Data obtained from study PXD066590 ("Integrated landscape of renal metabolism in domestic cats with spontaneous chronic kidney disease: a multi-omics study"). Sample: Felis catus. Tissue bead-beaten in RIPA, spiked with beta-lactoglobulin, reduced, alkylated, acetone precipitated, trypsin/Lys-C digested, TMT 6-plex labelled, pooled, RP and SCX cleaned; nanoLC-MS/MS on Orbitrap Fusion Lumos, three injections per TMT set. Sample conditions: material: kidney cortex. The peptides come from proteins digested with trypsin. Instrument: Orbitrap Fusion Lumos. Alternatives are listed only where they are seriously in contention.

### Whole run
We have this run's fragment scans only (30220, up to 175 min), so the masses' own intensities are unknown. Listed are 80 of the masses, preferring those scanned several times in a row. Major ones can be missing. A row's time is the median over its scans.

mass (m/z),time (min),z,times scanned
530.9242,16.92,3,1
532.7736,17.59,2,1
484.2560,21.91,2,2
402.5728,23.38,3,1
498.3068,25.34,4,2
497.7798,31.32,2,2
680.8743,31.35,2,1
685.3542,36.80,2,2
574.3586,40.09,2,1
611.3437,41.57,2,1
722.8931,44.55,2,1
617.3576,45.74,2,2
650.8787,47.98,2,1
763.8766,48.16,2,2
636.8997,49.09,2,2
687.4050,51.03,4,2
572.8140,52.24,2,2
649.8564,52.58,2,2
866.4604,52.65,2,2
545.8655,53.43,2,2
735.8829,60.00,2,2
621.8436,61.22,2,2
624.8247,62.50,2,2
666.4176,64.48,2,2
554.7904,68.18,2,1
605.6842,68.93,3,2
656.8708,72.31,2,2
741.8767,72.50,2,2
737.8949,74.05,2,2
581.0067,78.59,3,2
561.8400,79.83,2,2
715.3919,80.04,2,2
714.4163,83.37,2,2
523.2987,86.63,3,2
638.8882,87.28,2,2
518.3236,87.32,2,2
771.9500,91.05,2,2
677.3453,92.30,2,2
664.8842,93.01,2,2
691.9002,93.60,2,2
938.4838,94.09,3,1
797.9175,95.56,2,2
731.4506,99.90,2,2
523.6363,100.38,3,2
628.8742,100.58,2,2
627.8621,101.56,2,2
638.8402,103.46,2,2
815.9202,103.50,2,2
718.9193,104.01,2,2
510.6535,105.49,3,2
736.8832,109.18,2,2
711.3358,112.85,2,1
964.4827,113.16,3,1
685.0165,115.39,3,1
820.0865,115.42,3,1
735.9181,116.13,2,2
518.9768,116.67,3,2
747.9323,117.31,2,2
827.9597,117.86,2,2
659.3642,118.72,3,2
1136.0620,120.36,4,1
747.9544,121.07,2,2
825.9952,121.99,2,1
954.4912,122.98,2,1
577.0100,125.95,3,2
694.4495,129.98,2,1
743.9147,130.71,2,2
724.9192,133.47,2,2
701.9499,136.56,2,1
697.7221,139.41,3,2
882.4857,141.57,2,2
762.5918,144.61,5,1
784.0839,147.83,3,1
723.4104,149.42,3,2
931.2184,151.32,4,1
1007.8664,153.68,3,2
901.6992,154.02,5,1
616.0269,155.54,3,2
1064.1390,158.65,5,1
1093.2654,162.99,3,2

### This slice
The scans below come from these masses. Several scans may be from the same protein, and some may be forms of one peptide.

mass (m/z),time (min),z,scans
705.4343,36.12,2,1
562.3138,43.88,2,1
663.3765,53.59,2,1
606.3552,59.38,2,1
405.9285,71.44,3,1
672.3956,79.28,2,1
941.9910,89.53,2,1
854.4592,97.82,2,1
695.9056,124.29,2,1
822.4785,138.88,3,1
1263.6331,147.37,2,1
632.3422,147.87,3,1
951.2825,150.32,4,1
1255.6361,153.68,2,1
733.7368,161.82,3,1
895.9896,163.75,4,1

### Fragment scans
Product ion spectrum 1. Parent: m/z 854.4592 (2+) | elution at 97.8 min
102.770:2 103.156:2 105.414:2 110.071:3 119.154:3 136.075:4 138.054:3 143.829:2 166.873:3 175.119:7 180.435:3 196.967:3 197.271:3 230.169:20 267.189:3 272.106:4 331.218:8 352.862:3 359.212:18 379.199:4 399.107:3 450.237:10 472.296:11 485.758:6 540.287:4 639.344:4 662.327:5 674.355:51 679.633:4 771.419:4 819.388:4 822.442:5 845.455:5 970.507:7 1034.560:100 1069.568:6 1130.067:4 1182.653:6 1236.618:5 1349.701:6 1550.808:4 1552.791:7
Interpreted peaks:
  175.119 y1 +R
  639.344 y5
  1034.560 y10
  1236.618 y12 +SD
  1349.701 y13 +L
  359.212 b1 +[TMT6plex]-E
  472.296 b2 +L
  674.355 b4 +SD
  970.507 b8
  1069.568 b9 +V
  1182.653 b10 +I
  331.218 a1
  845.455 precursor-H2O++
  136.075 imm(Y)
  230.169 whole tag
Plausible peptides: {"[TMT6plex]-ELSDPAGAVIYTSR": "99%"}
Protein: phosphoribosylformylglycinamidine synthase (PFAS, A0ABI8AJN8)

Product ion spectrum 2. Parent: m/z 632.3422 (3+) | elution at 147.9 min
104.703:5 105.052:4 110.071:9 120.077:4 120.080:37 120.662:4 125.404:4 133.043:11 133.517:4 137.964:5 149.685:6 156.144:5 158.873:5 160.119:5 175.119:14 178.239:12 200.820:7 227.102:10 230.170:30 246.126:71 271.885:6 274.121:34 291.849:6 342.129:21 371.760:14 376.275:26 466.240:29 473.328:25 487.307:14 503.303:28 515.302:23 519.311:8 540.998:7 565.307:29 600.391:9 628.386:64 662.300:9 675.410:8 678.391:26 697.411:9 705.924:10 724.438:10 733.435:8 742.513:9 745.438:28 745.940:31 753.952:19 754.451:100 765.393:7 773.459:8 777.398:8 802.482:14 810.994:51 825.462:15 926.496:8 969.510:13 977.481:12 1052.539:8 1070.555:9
Interpreted peaks:
  175.119 y1 +R
  466.240 y4 +GYA
  565.307 y5 +V
  678.391 y6 +I
  825.462 y7 +F
  515.302 b3 +[TMT6plex]-DGL
  628.386 b4 +L
  969.510 b7 +PED
  1070.555 b8 +T
  1052.539 b8-H2O
  487.307 a3
  600.391 a4
  342.129 PED internal
  120.080 imm(F)
  230.170 whole tag
Plausible peptides: {"[TMT6plex]-DGLLPEDTFIVGYAR": "99%"}
Protein: Glucose-6-phosphate 1-dehydrogenase (G6PD, A0ABI7VT50)

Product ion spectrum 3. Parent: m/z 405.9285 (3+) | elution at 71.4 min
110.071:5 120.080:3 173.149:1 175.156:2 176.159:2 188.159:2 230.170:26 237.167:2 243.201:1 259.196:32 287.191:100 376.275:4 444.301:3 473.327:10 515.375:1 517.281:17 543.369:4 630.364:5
Interpreted peaks:
  376.275 y1 +K[TMT6plex]
  473.327 y2 +P
  237.167 y2++
  517.281 b3 +[TMT6plex]-ATD
  630.364 b4 +I
  230.170 whole tag
Plausible peptides: {"[TMT6plex]-ATDILPK[TMT6plex]": "75%"}
Protein: Histidine kinase/HSP90-like ATPase domain-containing protein (TRAP1, A0ABI7WSF0), if the peptide is right

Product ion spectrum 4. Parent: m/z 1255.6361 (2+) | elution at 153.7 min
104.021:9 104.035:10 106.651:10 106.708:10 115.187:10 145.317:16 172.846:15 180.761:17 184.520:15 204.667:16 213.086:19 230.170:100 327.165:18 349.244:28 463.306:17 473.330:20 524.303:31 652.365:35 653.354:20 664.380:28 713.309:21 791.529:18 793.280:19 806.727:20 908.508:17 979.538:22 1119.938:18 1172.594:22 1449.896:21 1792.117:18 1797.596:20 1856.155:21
Interpreted peaks:
  463.306 y2 +SK[TMT6plex]
  664.380 y4 +SN
  908.508 y6 +IM
  979.538 y7 +A
  524.303 b2 +[TMT6plex]-FF
  652.365 b3 +Q
  349.244 a1
  230.170 whole tag
Plausible peptides: {"[TMT6plex]-FFQSFGDLSSADAIMSNSK[TMT6plex]": "90%"}
Protein: a variant or close relative of Hemoglobin subunit beta-A/B (HBB, P07412)

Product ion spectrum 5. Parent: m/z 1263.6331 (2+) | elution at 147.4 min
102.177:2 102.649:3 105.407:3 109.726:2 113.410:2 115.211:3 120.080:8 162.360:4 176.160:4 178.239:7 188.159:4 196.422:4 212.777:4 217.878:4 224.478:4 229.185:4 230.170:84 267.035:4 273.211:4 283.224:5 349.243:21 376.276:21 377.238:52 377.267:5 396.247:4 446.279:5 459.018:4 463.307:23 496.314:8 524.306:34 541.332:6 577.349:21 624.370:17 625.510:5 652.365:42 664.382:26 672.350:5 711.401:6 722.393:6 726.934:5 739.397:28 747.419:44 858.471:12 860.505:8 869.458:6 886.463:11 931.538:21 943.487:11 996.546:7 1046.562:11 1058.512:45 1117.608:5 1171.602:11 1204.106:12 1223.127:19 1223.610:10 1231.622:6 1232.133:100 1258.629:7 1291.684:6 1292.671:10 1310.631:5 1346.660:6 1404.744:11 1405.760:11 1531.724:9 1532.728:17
Against scan 4, this peptide measures about 15.99 Da heavier. Recurring here: scan 4's b2, b3, y2 and y4.
Interpreted peaks:
  376.276 y1 +K[TMT6plex]
  463.307 y2 +S
  577.349 y3 +N
  664.382 y4 +S
  377.238 b1 +[TMT6plex]-F
  524.306 b2 +F
  652.365 b3 +Q
  739.397 b4 +S
  886.463 b5 +F
  943.487 b6 +G
  1058.512 b7 +D
  1171.602 b8 +L
  1258.629 b9 +S
  1531.724 b12 +SAD
  446.279 y2-NH3
  747.419 y5-CH4SO
  860.505 y6-CH4SO
  931.538 y7-CH4SO
  1046.562 y8-CH4SO
  1117.608 y9-CH4SO
  1404.744 y12-CH4SO
  349.243 a1
  496.314 a2
  624.370 a3
  711.401 a4
  858.471 a5
  120.080 imm(F)
  230.170 whole tag
Plausible peptides: {"[TMT6plex]-FFQSFGDLSSADAIM[Oxidation]SNSK[TMT6plex]": "99%"}
Protein: a variant or close relative of Hemoglobin subunit beta-A/B (HBB, P07412)

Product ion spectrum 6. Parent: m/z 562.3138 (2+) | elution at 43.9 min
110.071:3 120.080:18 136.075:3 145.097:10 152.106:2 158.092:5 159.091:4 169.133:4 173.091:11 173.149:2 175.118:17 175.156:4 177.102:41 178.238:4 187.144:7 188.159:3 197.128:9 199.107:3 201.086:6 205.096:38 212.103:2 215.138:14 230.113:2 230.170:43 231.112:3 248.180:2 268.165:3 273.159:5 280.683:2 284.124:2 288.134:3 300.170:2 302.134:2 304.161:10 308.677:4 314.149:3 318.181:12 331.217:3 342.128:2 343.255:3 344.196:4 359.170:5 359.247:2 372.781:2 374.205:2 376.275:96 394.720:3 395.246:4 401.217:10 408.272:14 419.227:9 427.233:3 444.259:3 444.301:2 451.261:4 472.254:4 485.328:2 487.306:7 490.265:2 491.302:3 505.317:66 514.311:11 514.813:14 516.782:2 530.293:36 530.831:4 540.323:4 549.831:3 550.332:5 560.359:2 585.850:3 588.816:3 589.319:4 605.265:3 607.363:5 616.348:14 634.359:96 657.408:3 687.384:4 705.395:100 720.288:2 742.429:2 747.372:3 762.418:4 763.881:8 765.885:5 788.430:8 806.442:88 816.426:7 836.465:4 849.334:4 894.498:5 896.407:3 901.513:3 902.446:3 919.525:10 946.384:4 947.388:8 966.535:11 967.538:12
Interpreted peaks:
  376.275 y1 +K[TMT6plex]
  505.317 y2 +E
  634.359 y3 +E
  705.395 y4 +A
  806.442 y5 +T
  919.525 y6 +L
  205.096 b2 +GF
  318.181 b3 +L
  419.227 b4 +T
  490.265 b5 +A
  359.247 y1-NH3
  487.306 y2-H2O
  616.348 y3-H2O
  687.384 y4-H2O
  344.196 y4-H2O++
  788.430 y5-H2O
  394.720 y5-H2O++
  901.513 y6-H2O
  451.261 y6-H2O++
  300.170 b3-H2O
  401.217 b4-H2O
  472.254 b5-H2O
  177.102 a2
  145.097 TA-CO internal
  173.091 TA internal
  187.144 LT-CO internal
  197.128 LT-H2O internal
  201.086 AE internal
  215.138 LT internal
  284.124 TAE-H2O internal
  302.134 TAE internal
  120.080 imm(F)
  230.170 whole tag
Plausible peptides: {"GFLTAEEK[TMT6plex]": "99%"}
Protein: Hemoglobin subunit beta-A/B (HBB, P07412) (or a close relative)

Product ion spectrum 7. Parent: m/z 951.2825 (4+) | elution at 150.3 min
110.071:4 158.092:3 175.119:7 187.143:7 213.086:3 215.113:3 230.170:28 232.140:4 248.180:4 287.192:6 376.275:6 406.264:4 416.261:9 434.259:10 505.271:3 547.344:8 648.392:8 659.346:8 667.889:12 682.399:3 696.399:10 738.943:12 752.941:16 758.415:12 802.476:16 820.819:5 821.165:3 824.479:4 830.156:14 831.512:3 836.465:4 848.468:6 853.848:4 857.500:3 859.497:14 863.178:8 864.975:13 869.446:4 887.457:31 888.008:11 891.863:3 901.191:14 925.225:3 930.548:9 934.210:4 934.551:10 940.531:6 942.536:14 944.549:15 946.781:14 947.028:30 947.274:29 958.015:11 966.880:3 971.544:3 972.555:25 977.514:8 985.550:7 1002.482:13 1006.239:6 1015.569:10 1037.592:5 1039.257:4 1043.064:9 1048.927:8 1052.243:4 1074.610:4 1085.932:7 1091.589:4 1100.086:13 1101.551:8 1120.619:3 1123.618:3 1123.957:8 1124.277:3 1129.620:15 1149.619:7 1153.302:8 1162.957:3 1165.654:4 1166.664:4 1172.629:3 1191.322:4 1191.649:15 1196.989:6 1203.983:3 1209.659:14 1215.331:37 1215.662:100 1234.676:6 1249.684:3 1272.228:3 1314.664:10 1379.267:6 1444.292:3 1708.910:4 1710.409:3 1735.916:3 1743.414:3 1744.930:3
Interpreted peaks:
  175.119 y1 +R
  232.140 y2 +G
  416.261 y4 +AL
  659.346 y7 +GGE
  758.415 y8 +V
  887.457 y9 +E
  1002.482 y10 +D
  1101.551 y11 +V
  1314.664 y13 +VN
  836.465 y14++ +K[TMT6plex]
  864.975 y15++ +G
  958.015 y16++ +W
  1043.064 y18++ +GL
  1100.086 y19++ +N
  1149.619 y20++ +V
  1234.676 y22++ +GL
  942.536 y23+++ +K[TMT6plex]
  985.550 y24+++ +E
  1052.243 y26+++ +AE
  1085.932 y27+++ +T
  1123.618 y28+++ +L
  287.192 b1 +[TMT6plex]-G
  434.259 b2 +F
  547.344 b3 +L
  648.392 b4 +T
  848.468 b6 +AE
  977.514 b7 +E
  667.889 b8++ +K[TMT6plex]
  696.399 b9++ +G
  752.941 b10++ +L
  802.476 b11++ +V
  859.497 b12++ +N
  888.008 b13++ +G
  944.549 b14++ +L
  1037.592 b15++ +W
  830.156 b17+++ +GK[TMT6plex]
  863.178 b18+++ +V
  901.191 b19+++ +N
  934.210 b20+++ +V
  972.555 b21+++ +D
  1015.569 b22+++ +E
  1129.620 b26+++
  1153.302 b27+++ +A
  158.092 y1-NH3
  215.113 y2-NH3
  869.446 y9-H2O
  406.264 a2
  946.781 precursor-H2O++++
  947.028 precursor-NH3++++
  230.170 whole tag
  934.551 b20+++ iso1
  947.274 precursor-NH3++++ iso1
  1123.957 y28+++ iso1
Plausible peptides: {"[TMT6plex]-GFLTAEEK[TMT6plex]GLVNGLWGK[TMT6plex]VNVDEVGGEALGR": "99%"}
Protein: Hemoglobin subunit beta-A/B (HBB, P07412) (or a close relative)

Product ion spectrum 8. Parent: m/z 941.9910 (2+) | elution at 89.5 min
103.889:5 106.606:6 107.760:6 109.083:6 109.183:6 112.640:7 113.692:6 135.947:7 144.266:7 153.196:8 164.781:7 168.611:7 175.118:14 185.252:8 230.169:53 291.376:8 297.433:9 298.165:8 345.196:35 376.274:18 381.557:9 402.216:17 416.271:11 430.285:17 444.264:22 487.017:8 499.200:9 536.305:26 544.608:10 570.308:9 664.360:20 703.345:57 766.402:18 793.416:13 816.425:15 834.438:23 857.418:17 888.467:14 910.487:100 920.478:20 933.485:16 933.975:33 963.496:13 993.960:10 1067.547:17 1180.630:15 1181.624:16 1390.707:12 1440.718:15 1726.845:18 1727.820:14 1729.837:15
Interpreted peaks:
  376.274 y1 +K[TMT6plex]
  536.305 y2 +C[Carbamidomethyl]
  664.360 y3 +Q
  920.478 y5 +QQ
  1067.547 y6 +F
  1180.630 y7 +I
  345.196 b1 +[TMT6plex]-D
  444.264 b2 +V
  703.345 b5 +SGD
  816.425 b6 +I
  963.496 b7 +F
  570.308 b4-H2O
  416.271 a2
  230.169 whole tag
  1181.624 y7 iso1
Plausible peptides: {"[TMT6plex]-DVSGDIFQQQC[Carbamidomethyl]K[TMT6plex]": "99%"}
Protein: Glucose-6-phosphate 1-dehydrogenase (G6PD, A0ABI7VT50)

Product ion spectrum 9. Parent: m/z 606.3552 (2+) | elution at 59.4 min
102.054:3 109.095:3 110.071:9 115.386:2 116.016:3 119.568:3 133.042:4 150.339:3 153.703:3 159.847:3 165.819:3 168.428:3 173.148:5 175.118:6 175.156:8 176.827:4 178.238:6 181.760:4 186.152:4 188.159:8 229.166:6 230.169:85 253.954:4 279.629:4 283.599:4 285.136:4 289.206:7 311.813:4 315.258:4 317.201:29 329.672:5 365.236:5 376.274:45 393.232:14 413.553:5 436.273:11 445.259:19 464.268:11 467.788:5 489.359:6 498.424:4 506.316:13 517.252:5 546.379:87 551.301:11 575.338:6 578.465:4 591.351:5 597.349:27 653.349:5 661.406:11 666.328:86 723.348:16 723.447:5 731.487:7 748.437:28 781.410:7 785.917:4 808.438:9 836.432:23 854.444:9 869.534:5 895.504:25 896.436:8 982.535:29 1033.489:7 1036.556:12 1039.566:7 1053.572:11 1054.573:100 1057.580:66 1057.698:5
Interpreted peaks:
  376.274 y1 +K[TMT6plex]
  489.359 y2 +L
  546.379 y3 +G
  661.406 y4 +D
  748.437 y5 +S
  895.504 y6 +F
  317.201 b1 +[TMT6plex]-S
  464.268 b2 +F
  551.301 b3 +S
  666.328 b4 +D
  723.348 b5 +G
  836.432 b6 +L
  289.206 a1
  436.273 a2
  808.438 a6
  597.349 precursor-H2O++
  230.169 whole tag
Plausible peptides: {"[TMT6plex]-SFSDGLK[TMT6plex]": "99%"}
Protein: Hemoglobin subunit beta-A/B (HBB, P07412) (or a close relative)

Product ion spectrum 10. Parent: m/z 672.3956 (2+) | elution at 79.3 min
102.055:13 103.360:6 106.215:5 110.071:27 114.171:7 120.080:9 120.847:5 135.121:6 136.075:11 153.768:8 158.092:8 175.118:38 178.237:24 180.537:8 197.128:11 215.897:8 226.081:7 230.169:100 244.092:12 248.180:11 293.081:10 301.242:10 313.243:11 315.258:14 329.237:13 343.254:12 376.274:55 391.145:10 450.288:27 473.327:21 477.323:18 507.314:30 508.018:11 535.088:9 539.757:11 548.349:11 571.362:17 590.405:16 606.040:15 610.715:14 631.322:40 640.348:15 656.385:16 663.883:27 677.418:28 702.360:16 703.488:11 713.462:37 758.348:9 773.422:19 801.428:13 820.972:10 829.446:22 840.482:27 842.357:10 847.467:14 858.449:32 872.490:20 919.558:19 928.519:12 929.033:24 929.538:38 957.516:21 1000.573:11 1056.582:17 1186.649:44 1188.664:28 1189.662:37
Interpreted peaks:
  175.118 y1 +R
  713.462 y7
  929.538 y9 +TD
  1000.573 y10 +A
  631.322 b4
  702.360 b5 +A
  801.428 b6 +V
  858.449 b7 +G
  957.516 b8 +V
  1056.582 b9 +V
  158.092 y1-NH3
  663.883 precursor-NH3++
  230.169 whole tag
Plausible peptides: {"[TMT6plex]-NATDAVGVVLR": "99%"}
Protein: Small ribosomal subunit protein mS29 (DAP3, A0ABI7WXA9)

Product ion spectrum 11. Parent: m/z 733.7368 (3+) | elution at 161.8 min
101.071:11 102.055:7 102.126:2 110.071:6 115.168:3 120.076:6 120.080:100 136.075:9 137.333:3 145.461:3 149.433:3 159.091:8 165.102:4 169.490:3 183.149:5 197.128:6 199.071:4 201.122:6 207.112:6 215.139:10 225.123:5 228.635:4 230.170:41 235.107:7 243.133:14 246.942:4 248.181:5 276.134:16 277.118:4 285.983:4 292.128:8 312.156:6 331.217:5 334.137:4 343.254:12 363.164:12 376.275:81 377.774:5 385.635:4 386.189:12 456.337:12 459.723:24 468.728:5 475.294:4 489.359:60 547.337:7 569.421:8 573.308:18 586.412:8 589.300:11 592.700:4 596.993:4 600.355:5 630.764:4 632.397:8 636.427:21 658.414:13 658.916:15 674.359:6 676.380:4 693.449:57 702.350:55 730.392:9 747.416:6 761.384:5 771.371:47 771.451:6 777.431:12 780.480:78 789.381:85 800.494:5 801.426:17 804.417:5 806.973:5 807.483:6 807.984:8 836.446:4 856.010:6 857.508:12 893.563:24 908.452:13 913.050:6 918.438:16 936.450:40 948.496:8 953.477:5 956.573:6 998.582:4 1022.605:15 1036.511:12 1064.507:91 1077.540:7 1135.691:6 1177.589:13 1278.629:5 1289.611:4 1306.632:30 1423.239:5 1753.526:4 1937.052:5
Interpreted peaks:
  376.275 y1 +K[TMT6plex]
  489.359 y2 +L
  636.427 y3 +F
  693.449 y4 +G
  780.480 y5 +S
  893.563 y6 +I
  1022.605 y7 +E
  1135.691 y8 +L
  573.308 b3 +[TMT6plex]-DDL
  702.350 b4 +E
  789.381 b5 +S
  936.450 b6 +F
  1064.507 b7 +Q
  1177.589 b8 +L
  1306.632 b9 +E
  771.371 b5-H2O
  918.438 b6-H2O
  1289.611 b9-NH3
  674.359 a4
  761.384 a5
  908.452 a6
  1036.511 a7
  201.122 IS internal
  207.112 SF-CO internal
  215.139 LE-CO internal
  225.123 LE-H2O internal
  235.107 SF internal
  243.133 LE internal
  276.134 FQ internal
  292.128 SGF internal
  363.164 SFQ internal
  101.071 imm(Q)
  102.055 imm(E)
  120.080 imm(F)
  230.170 whole tag
Plausible peptides: {"[TMT6plex]-DDLESFQLEISGFLK[TMT6plex]": "99%"}
Protein: Family with sequence similarity 98 member B (FAM98B, A0ABI7YT72)

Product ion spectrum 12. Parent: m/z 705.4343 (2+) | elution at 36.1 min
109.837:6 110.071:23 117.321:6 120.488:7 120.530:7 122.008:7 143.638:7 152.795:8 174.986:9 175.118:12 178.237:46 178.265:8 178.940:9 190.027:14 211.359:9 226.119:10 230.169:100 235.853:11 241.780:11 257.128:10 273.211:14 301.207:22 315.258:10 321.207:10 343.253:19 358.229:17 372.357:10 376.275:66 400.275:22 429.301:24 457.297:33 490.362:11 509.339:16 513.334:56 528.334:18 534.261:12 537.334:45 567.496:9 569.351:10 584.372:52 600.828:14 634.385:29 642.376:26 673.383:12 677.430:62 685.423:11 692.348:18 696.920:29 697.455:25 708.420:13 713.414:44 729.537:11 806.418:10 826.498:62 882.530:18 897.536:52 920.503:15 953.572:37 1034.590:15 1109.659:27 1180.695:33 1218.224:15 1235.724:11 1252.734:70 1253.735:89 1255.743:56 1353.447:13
Interpreted peaks:
  376.275 y1 +K[TMT6plex]
  513.334 y2 +H
  584.372 y3 +A
  697.455 y4 +L
  882.530 y6 +NA
  953.572 y7 +A
  1109.659 y9 +GV
  301.207 b1 +[TMT6plex]-A
  358.229 b2 +G
  457.297 b3 +V
  528.334 b4 +A
  642.376 b5 +N
  713.414 b6 +A
  826.498 b7 +L
  897.536 b8 +A
  1034.590 b9 +H
  273.211 a1
  429.301 a3
  685.423 a6
  696.920 precursor-NH3++
  110.071 imm(H)
  230.169 whole tag
Plausible peptides: {"[TMT6plex]-AGVANALAHK[TMT6plex]": "99%"}
Protein: Hemoglobin subunit beta-A/B (HBB, P07412) (or a close relative)

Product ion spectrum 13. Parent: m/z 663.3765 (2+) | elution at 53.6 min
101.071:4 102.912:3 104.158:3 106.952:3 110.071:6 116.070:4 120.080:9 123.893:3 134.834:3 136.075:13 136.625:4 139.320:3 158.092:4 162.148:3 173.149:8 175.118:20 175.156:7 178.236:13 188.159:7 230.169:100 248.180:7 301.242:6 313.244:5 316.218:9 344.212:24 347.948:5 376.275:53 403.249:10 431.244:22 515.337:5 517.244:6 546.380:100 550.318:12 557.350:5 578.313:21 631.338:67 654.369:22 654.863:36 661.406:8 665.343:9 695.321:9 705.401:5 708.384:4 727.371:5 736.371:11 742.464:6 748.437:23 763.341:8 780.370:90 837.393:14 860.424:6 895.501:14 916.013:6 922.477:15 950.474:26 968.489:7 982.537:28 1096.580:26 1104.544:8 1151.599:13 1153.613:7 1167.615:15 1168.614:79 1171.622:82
Against scan 9, the neutral mass is about 114.04 Da heavier. The peaks in common include that scan's y1, y3, y4, y5 and y6. Moved by the same mass: that scan's b1 to 431.244 (b2 here), b2 to 578.313 (b3 here), b3 to 665.343 (b4 here), b4 to 780.370 (b5 here), b5 to 837.393 (b6 here).
Interpreted peaks:
  376.275 y1 +K[TMT6plex]
  546.380 y3 +GL
  661.406 y4 +D
  748.437 y5 +S
  895.501 y6 +F
  982.537 y7 +S
  344.212 b1 +[TMT6plex]-N
  431.244 b2 +S
  578.313 b3 +F
  665.343 b4 +S
  780.370 b5 +D
  837.393 b6 +G
  950.474 b7 +L
  763.341 b5-NH3
  316.218 a1
  403.249 a2
  550.318 a3
  922.477 a7
  654.369 precursor-H2O++
  654.863 precursor-NH3++
  120.080 imm(F)
  230.169 whole tag
Plausible peptides: {"[TMT6plex]-NSFSDGLK[TMT6plex]": "99%"}
Protein: Hemoglobin subunit beta-A/B (HBB, P07412) (or a close relative)

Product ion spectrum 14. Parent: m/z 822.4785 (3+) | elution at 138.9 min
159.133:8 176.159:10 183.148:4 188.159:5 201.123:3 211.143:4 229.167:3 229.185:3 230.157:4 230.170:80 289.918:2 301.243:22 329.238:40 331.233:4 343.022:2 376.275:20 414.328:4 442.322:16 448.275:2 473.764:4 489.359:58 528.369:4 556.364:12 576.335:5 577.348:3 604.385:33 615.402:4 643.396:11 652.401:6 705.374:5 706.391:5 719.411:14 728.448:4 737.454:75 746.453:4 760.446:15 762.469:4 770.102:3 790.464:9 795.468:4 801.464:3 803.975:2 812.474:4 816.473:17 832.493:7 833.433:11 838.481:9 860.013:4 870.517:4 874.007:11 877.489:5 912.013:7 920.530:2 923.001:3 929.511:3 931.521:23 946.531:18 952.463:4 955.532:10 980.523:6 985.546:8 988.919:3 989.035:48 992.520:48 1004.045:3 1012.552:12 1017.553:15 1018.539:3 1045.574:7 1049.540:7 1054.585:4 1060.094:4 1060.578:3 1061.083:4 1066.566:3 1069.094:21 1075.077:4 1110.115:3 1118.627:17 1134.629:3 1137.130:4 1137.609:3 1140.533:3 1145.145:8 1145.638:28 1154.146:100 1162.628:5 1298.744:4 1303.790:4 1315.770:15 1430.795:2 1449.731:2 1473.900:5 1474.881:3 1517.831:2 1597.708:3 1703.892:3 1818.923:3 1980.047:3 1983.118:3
Interpreted peaks:
  376.275 y1 +K[TMT6plex]
  489.359 y2 +L
  604.385 y3 +D
  719.411 y4 +D
  832.493 y5 +I
  946.531 y6 +N
  1303.790 y7 +K[TMT6plex]
  652.401 y7++
  1473.900 y9 +GL
  737.454 y9++
  838.481 y11++ +SD
  912.013 y12++ +F
  955.532 y13++ +S
  1012.552 y14++ +N
  1069.094 y15++ +L
  329.238 b1 +[TMT6plex]-V
  442.322 b2 +L
  556.364 b3 +N
  643.396 b4 +S
  790.464 b5 +F
  877.489 b6 +S
  992.520 b7 +D
  1049.540 b8 +G
  1162.628 b9 +L
  760.446 b10++ +K[TMT6plex]
  874.007 b12++ +NI
  931.521 b13++ +D
  989.035 b14++ +D
  1045.574 b15++ +L
  929.511 y6-NH3
  728.448 y9-H2O++
  1004.045 y14-NH3++
  1060.094 y15-H2O++
  1060.578 y15-NH3++
  923.001 b13-NH3++
  980.523 b14-NH3++
  301.243 a1
  414.328 a2
  528.369 a3
  615.402 a4
  762.469 a5
  1134.629 a9
  816.473 precursor-H2O+++
  230.170 whole tag
  1061.083 y15-NH3++ iso1
Plausible peptides: {"[TMT6plex]-VLNSFSDGLK[TMT6plex]NIDDLK[TMT6plex]": "99%"}
Protein: Hemoglobin subunit beta-A/B (HBB, P07412) (or a close relative)
Likely also present: [TMT6plex]-FAQEQIAPLVSTMDENSK[TMT6plex] (3+, m/z 822.77): b2 448.275, b3 576.335, y3 577.348, b4 705.374, y4 706.391, b5 833.433, y6 952.463, b7 1017.553, y8 1140.533, y11 1449.731

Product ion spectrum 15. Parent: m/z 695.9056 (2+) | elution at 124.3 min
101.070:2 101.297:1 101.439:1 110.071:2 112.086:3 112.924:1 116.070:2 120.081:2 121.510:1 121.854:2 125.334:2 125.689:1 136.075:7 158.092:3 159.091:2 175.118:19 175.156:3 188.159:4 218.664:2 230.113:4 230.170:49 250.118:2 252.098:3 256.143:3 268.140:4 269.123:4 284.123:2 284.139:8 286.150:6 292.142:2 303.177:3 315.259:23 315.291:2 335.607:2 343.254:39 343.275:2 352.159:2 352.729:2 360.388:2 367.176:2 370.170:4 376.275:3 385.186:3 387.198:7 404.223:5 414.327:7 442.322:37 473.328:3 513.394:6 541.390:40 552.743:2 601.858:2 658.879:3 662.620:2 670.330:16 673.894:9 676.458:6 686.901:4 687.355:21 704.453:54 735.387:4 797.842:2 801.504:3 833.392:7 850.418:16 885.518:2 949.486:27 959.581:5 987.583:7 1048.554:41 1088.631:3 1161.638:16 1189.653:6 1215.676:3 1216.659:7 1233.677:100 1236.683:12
Interpreted peaks:
  175.118 y1 +R
  303.177 y2 +Q
  404.223 y3 +T
  687.355 y5 +PW
  850.418 y6 +Y
  949.486 y7 +V
  1048.554 y8 +V
  343.254 b1 +[TMT6plex]-L
  442.322 b2 +V
  541.390 b3 +V
  704.453 b4 +Y
  801.504 b5 +P
  987.583 b6 +W
  1088.631 b7 +T
  158.092 y1-NH3
  286.150 y2-NH3
  387.198 y3-NH3
  670.330 y5-NH3
  833.392 y6-NH3
  315.259 a1
  414.327 a2
  513.394 a3
  676.458 a4
  686.901 precursor-H2O++
  230.113 TQ internal
  256.143 PW-CO internal
  284.139 PW internal
  367.176 PWT-H2O internal
  385.186 PWT internal
  101.070 imm(Q)
  112.086 imm(R-NH3)
  136.075 imm(Y)
  159.091 imm(W)
  230.170 whole tag
Plausible peptides: {"[TMT6plex]-LVVYPWTQR": "99%"}
Protein: Hemoglobin subunit beta-A/B (HBB, P07412) (or a close relative)

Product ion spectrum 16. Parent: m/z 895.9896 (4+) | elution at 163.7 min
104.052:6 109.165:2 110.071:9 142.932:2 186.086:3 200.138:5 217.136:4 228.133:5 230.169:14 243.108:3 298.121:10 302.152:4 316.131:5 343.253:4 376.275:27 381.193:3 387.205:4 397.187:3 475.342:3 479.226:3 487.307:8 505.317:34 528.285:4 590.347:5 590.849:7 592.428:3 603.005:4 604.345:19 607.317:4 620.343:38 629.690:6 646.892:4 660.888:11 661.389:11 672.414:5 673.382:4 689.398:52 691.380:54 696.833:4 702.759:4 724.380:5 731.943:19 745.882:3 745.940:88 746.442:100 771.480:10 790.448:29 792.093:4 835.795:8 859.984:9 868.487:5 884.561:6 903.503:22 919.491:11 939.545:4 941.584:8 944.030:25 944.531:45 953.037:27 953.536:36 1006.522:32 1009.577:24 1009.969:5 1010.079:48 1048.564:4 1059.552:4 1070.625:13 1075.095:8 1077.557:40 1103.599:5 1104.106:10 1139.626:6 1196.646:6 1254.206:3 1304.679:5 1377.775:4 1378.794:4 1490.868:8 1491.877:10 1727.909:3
Interpreted peaks: no ion series assigned
Plausible peptides: unassigned

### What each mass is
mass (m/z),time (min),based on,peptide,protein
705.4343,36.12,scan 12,[TMT6plex]-AGVANALAHK[TMT6plex],HBB (or a close relative)
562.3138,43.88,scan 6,GFLTAEEK[TMT6plex],HBB (or a close relative)
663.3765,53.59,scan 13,[TMT6plex]-NSFSDGLK[TMT6plex],HBB (or a close relative)
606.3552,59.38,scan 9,[TMT6plex]-SFSDGLK[TMT6plex],HBB (or a close relative)
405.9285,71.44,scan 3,[TMT6plex]-ATDILPK[TMT6plex] (uncertain),"TRAP1, if the peptide is right"
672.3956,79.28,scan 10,[TMT6plex]-NATDAVGVVLR,DAP3
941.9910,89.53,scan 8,[TMT6plex]-DVSGDIFQQQC[Carbamidomethyl]K[TMT6plex],G6PD
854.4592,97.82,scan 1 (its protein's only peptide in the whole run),[TMT6plex]-ELSDPAGAVIYTSR,PFAS (rests on one peptide)
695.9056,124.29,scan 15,[TMT6plex]-LVVYPWTQR,HBB (or a close relative)
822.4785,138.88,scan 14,[TMT6plex]-VLNSFSDGLK[TMT6plex]NIDDLK[TMT6plex],HBB (or a close relative)
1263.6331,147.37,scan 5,[TMT6plex]-FFQSFGDLSSADAIM[Oxidation]SNSK[TMT6plex],a variant or close relative of HBB
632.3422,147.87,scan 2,[TMT6plex]-DGLLPEDTFIVGYAR,G6PD
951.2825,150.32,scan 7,[TMT6plex]-GFLTAEEK[TMT6plex]GLVNGLWGK[TMT6plex]VNVDEVGGEALGR,HBB (or a close relative)
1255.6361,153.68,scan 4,[TMT6plex]-FFQSFGDLSSADAIMSNSK[TMT6plex],a variant or close relative of HBB
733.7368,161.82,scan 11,[TMT6plex]-DDLESFQLEISGFLK[TMT6plex],FAM98B
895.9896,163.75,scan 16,unknown,-

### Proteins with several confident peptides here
- Scans 2 and 8: 2 peptides of Glucose-6-phosphate 1-dehydrogenase (G6PD, A0ABI7VT50). These scans cover residues 98-112 and 415-426 of its 555 residues.
- Scans 4, 5, 6, 7, 9, 12, 13, 14 and 15: 8 peptides of Hemoglobin subunit beta-A/B (HBB, P07412) or of its close relatives.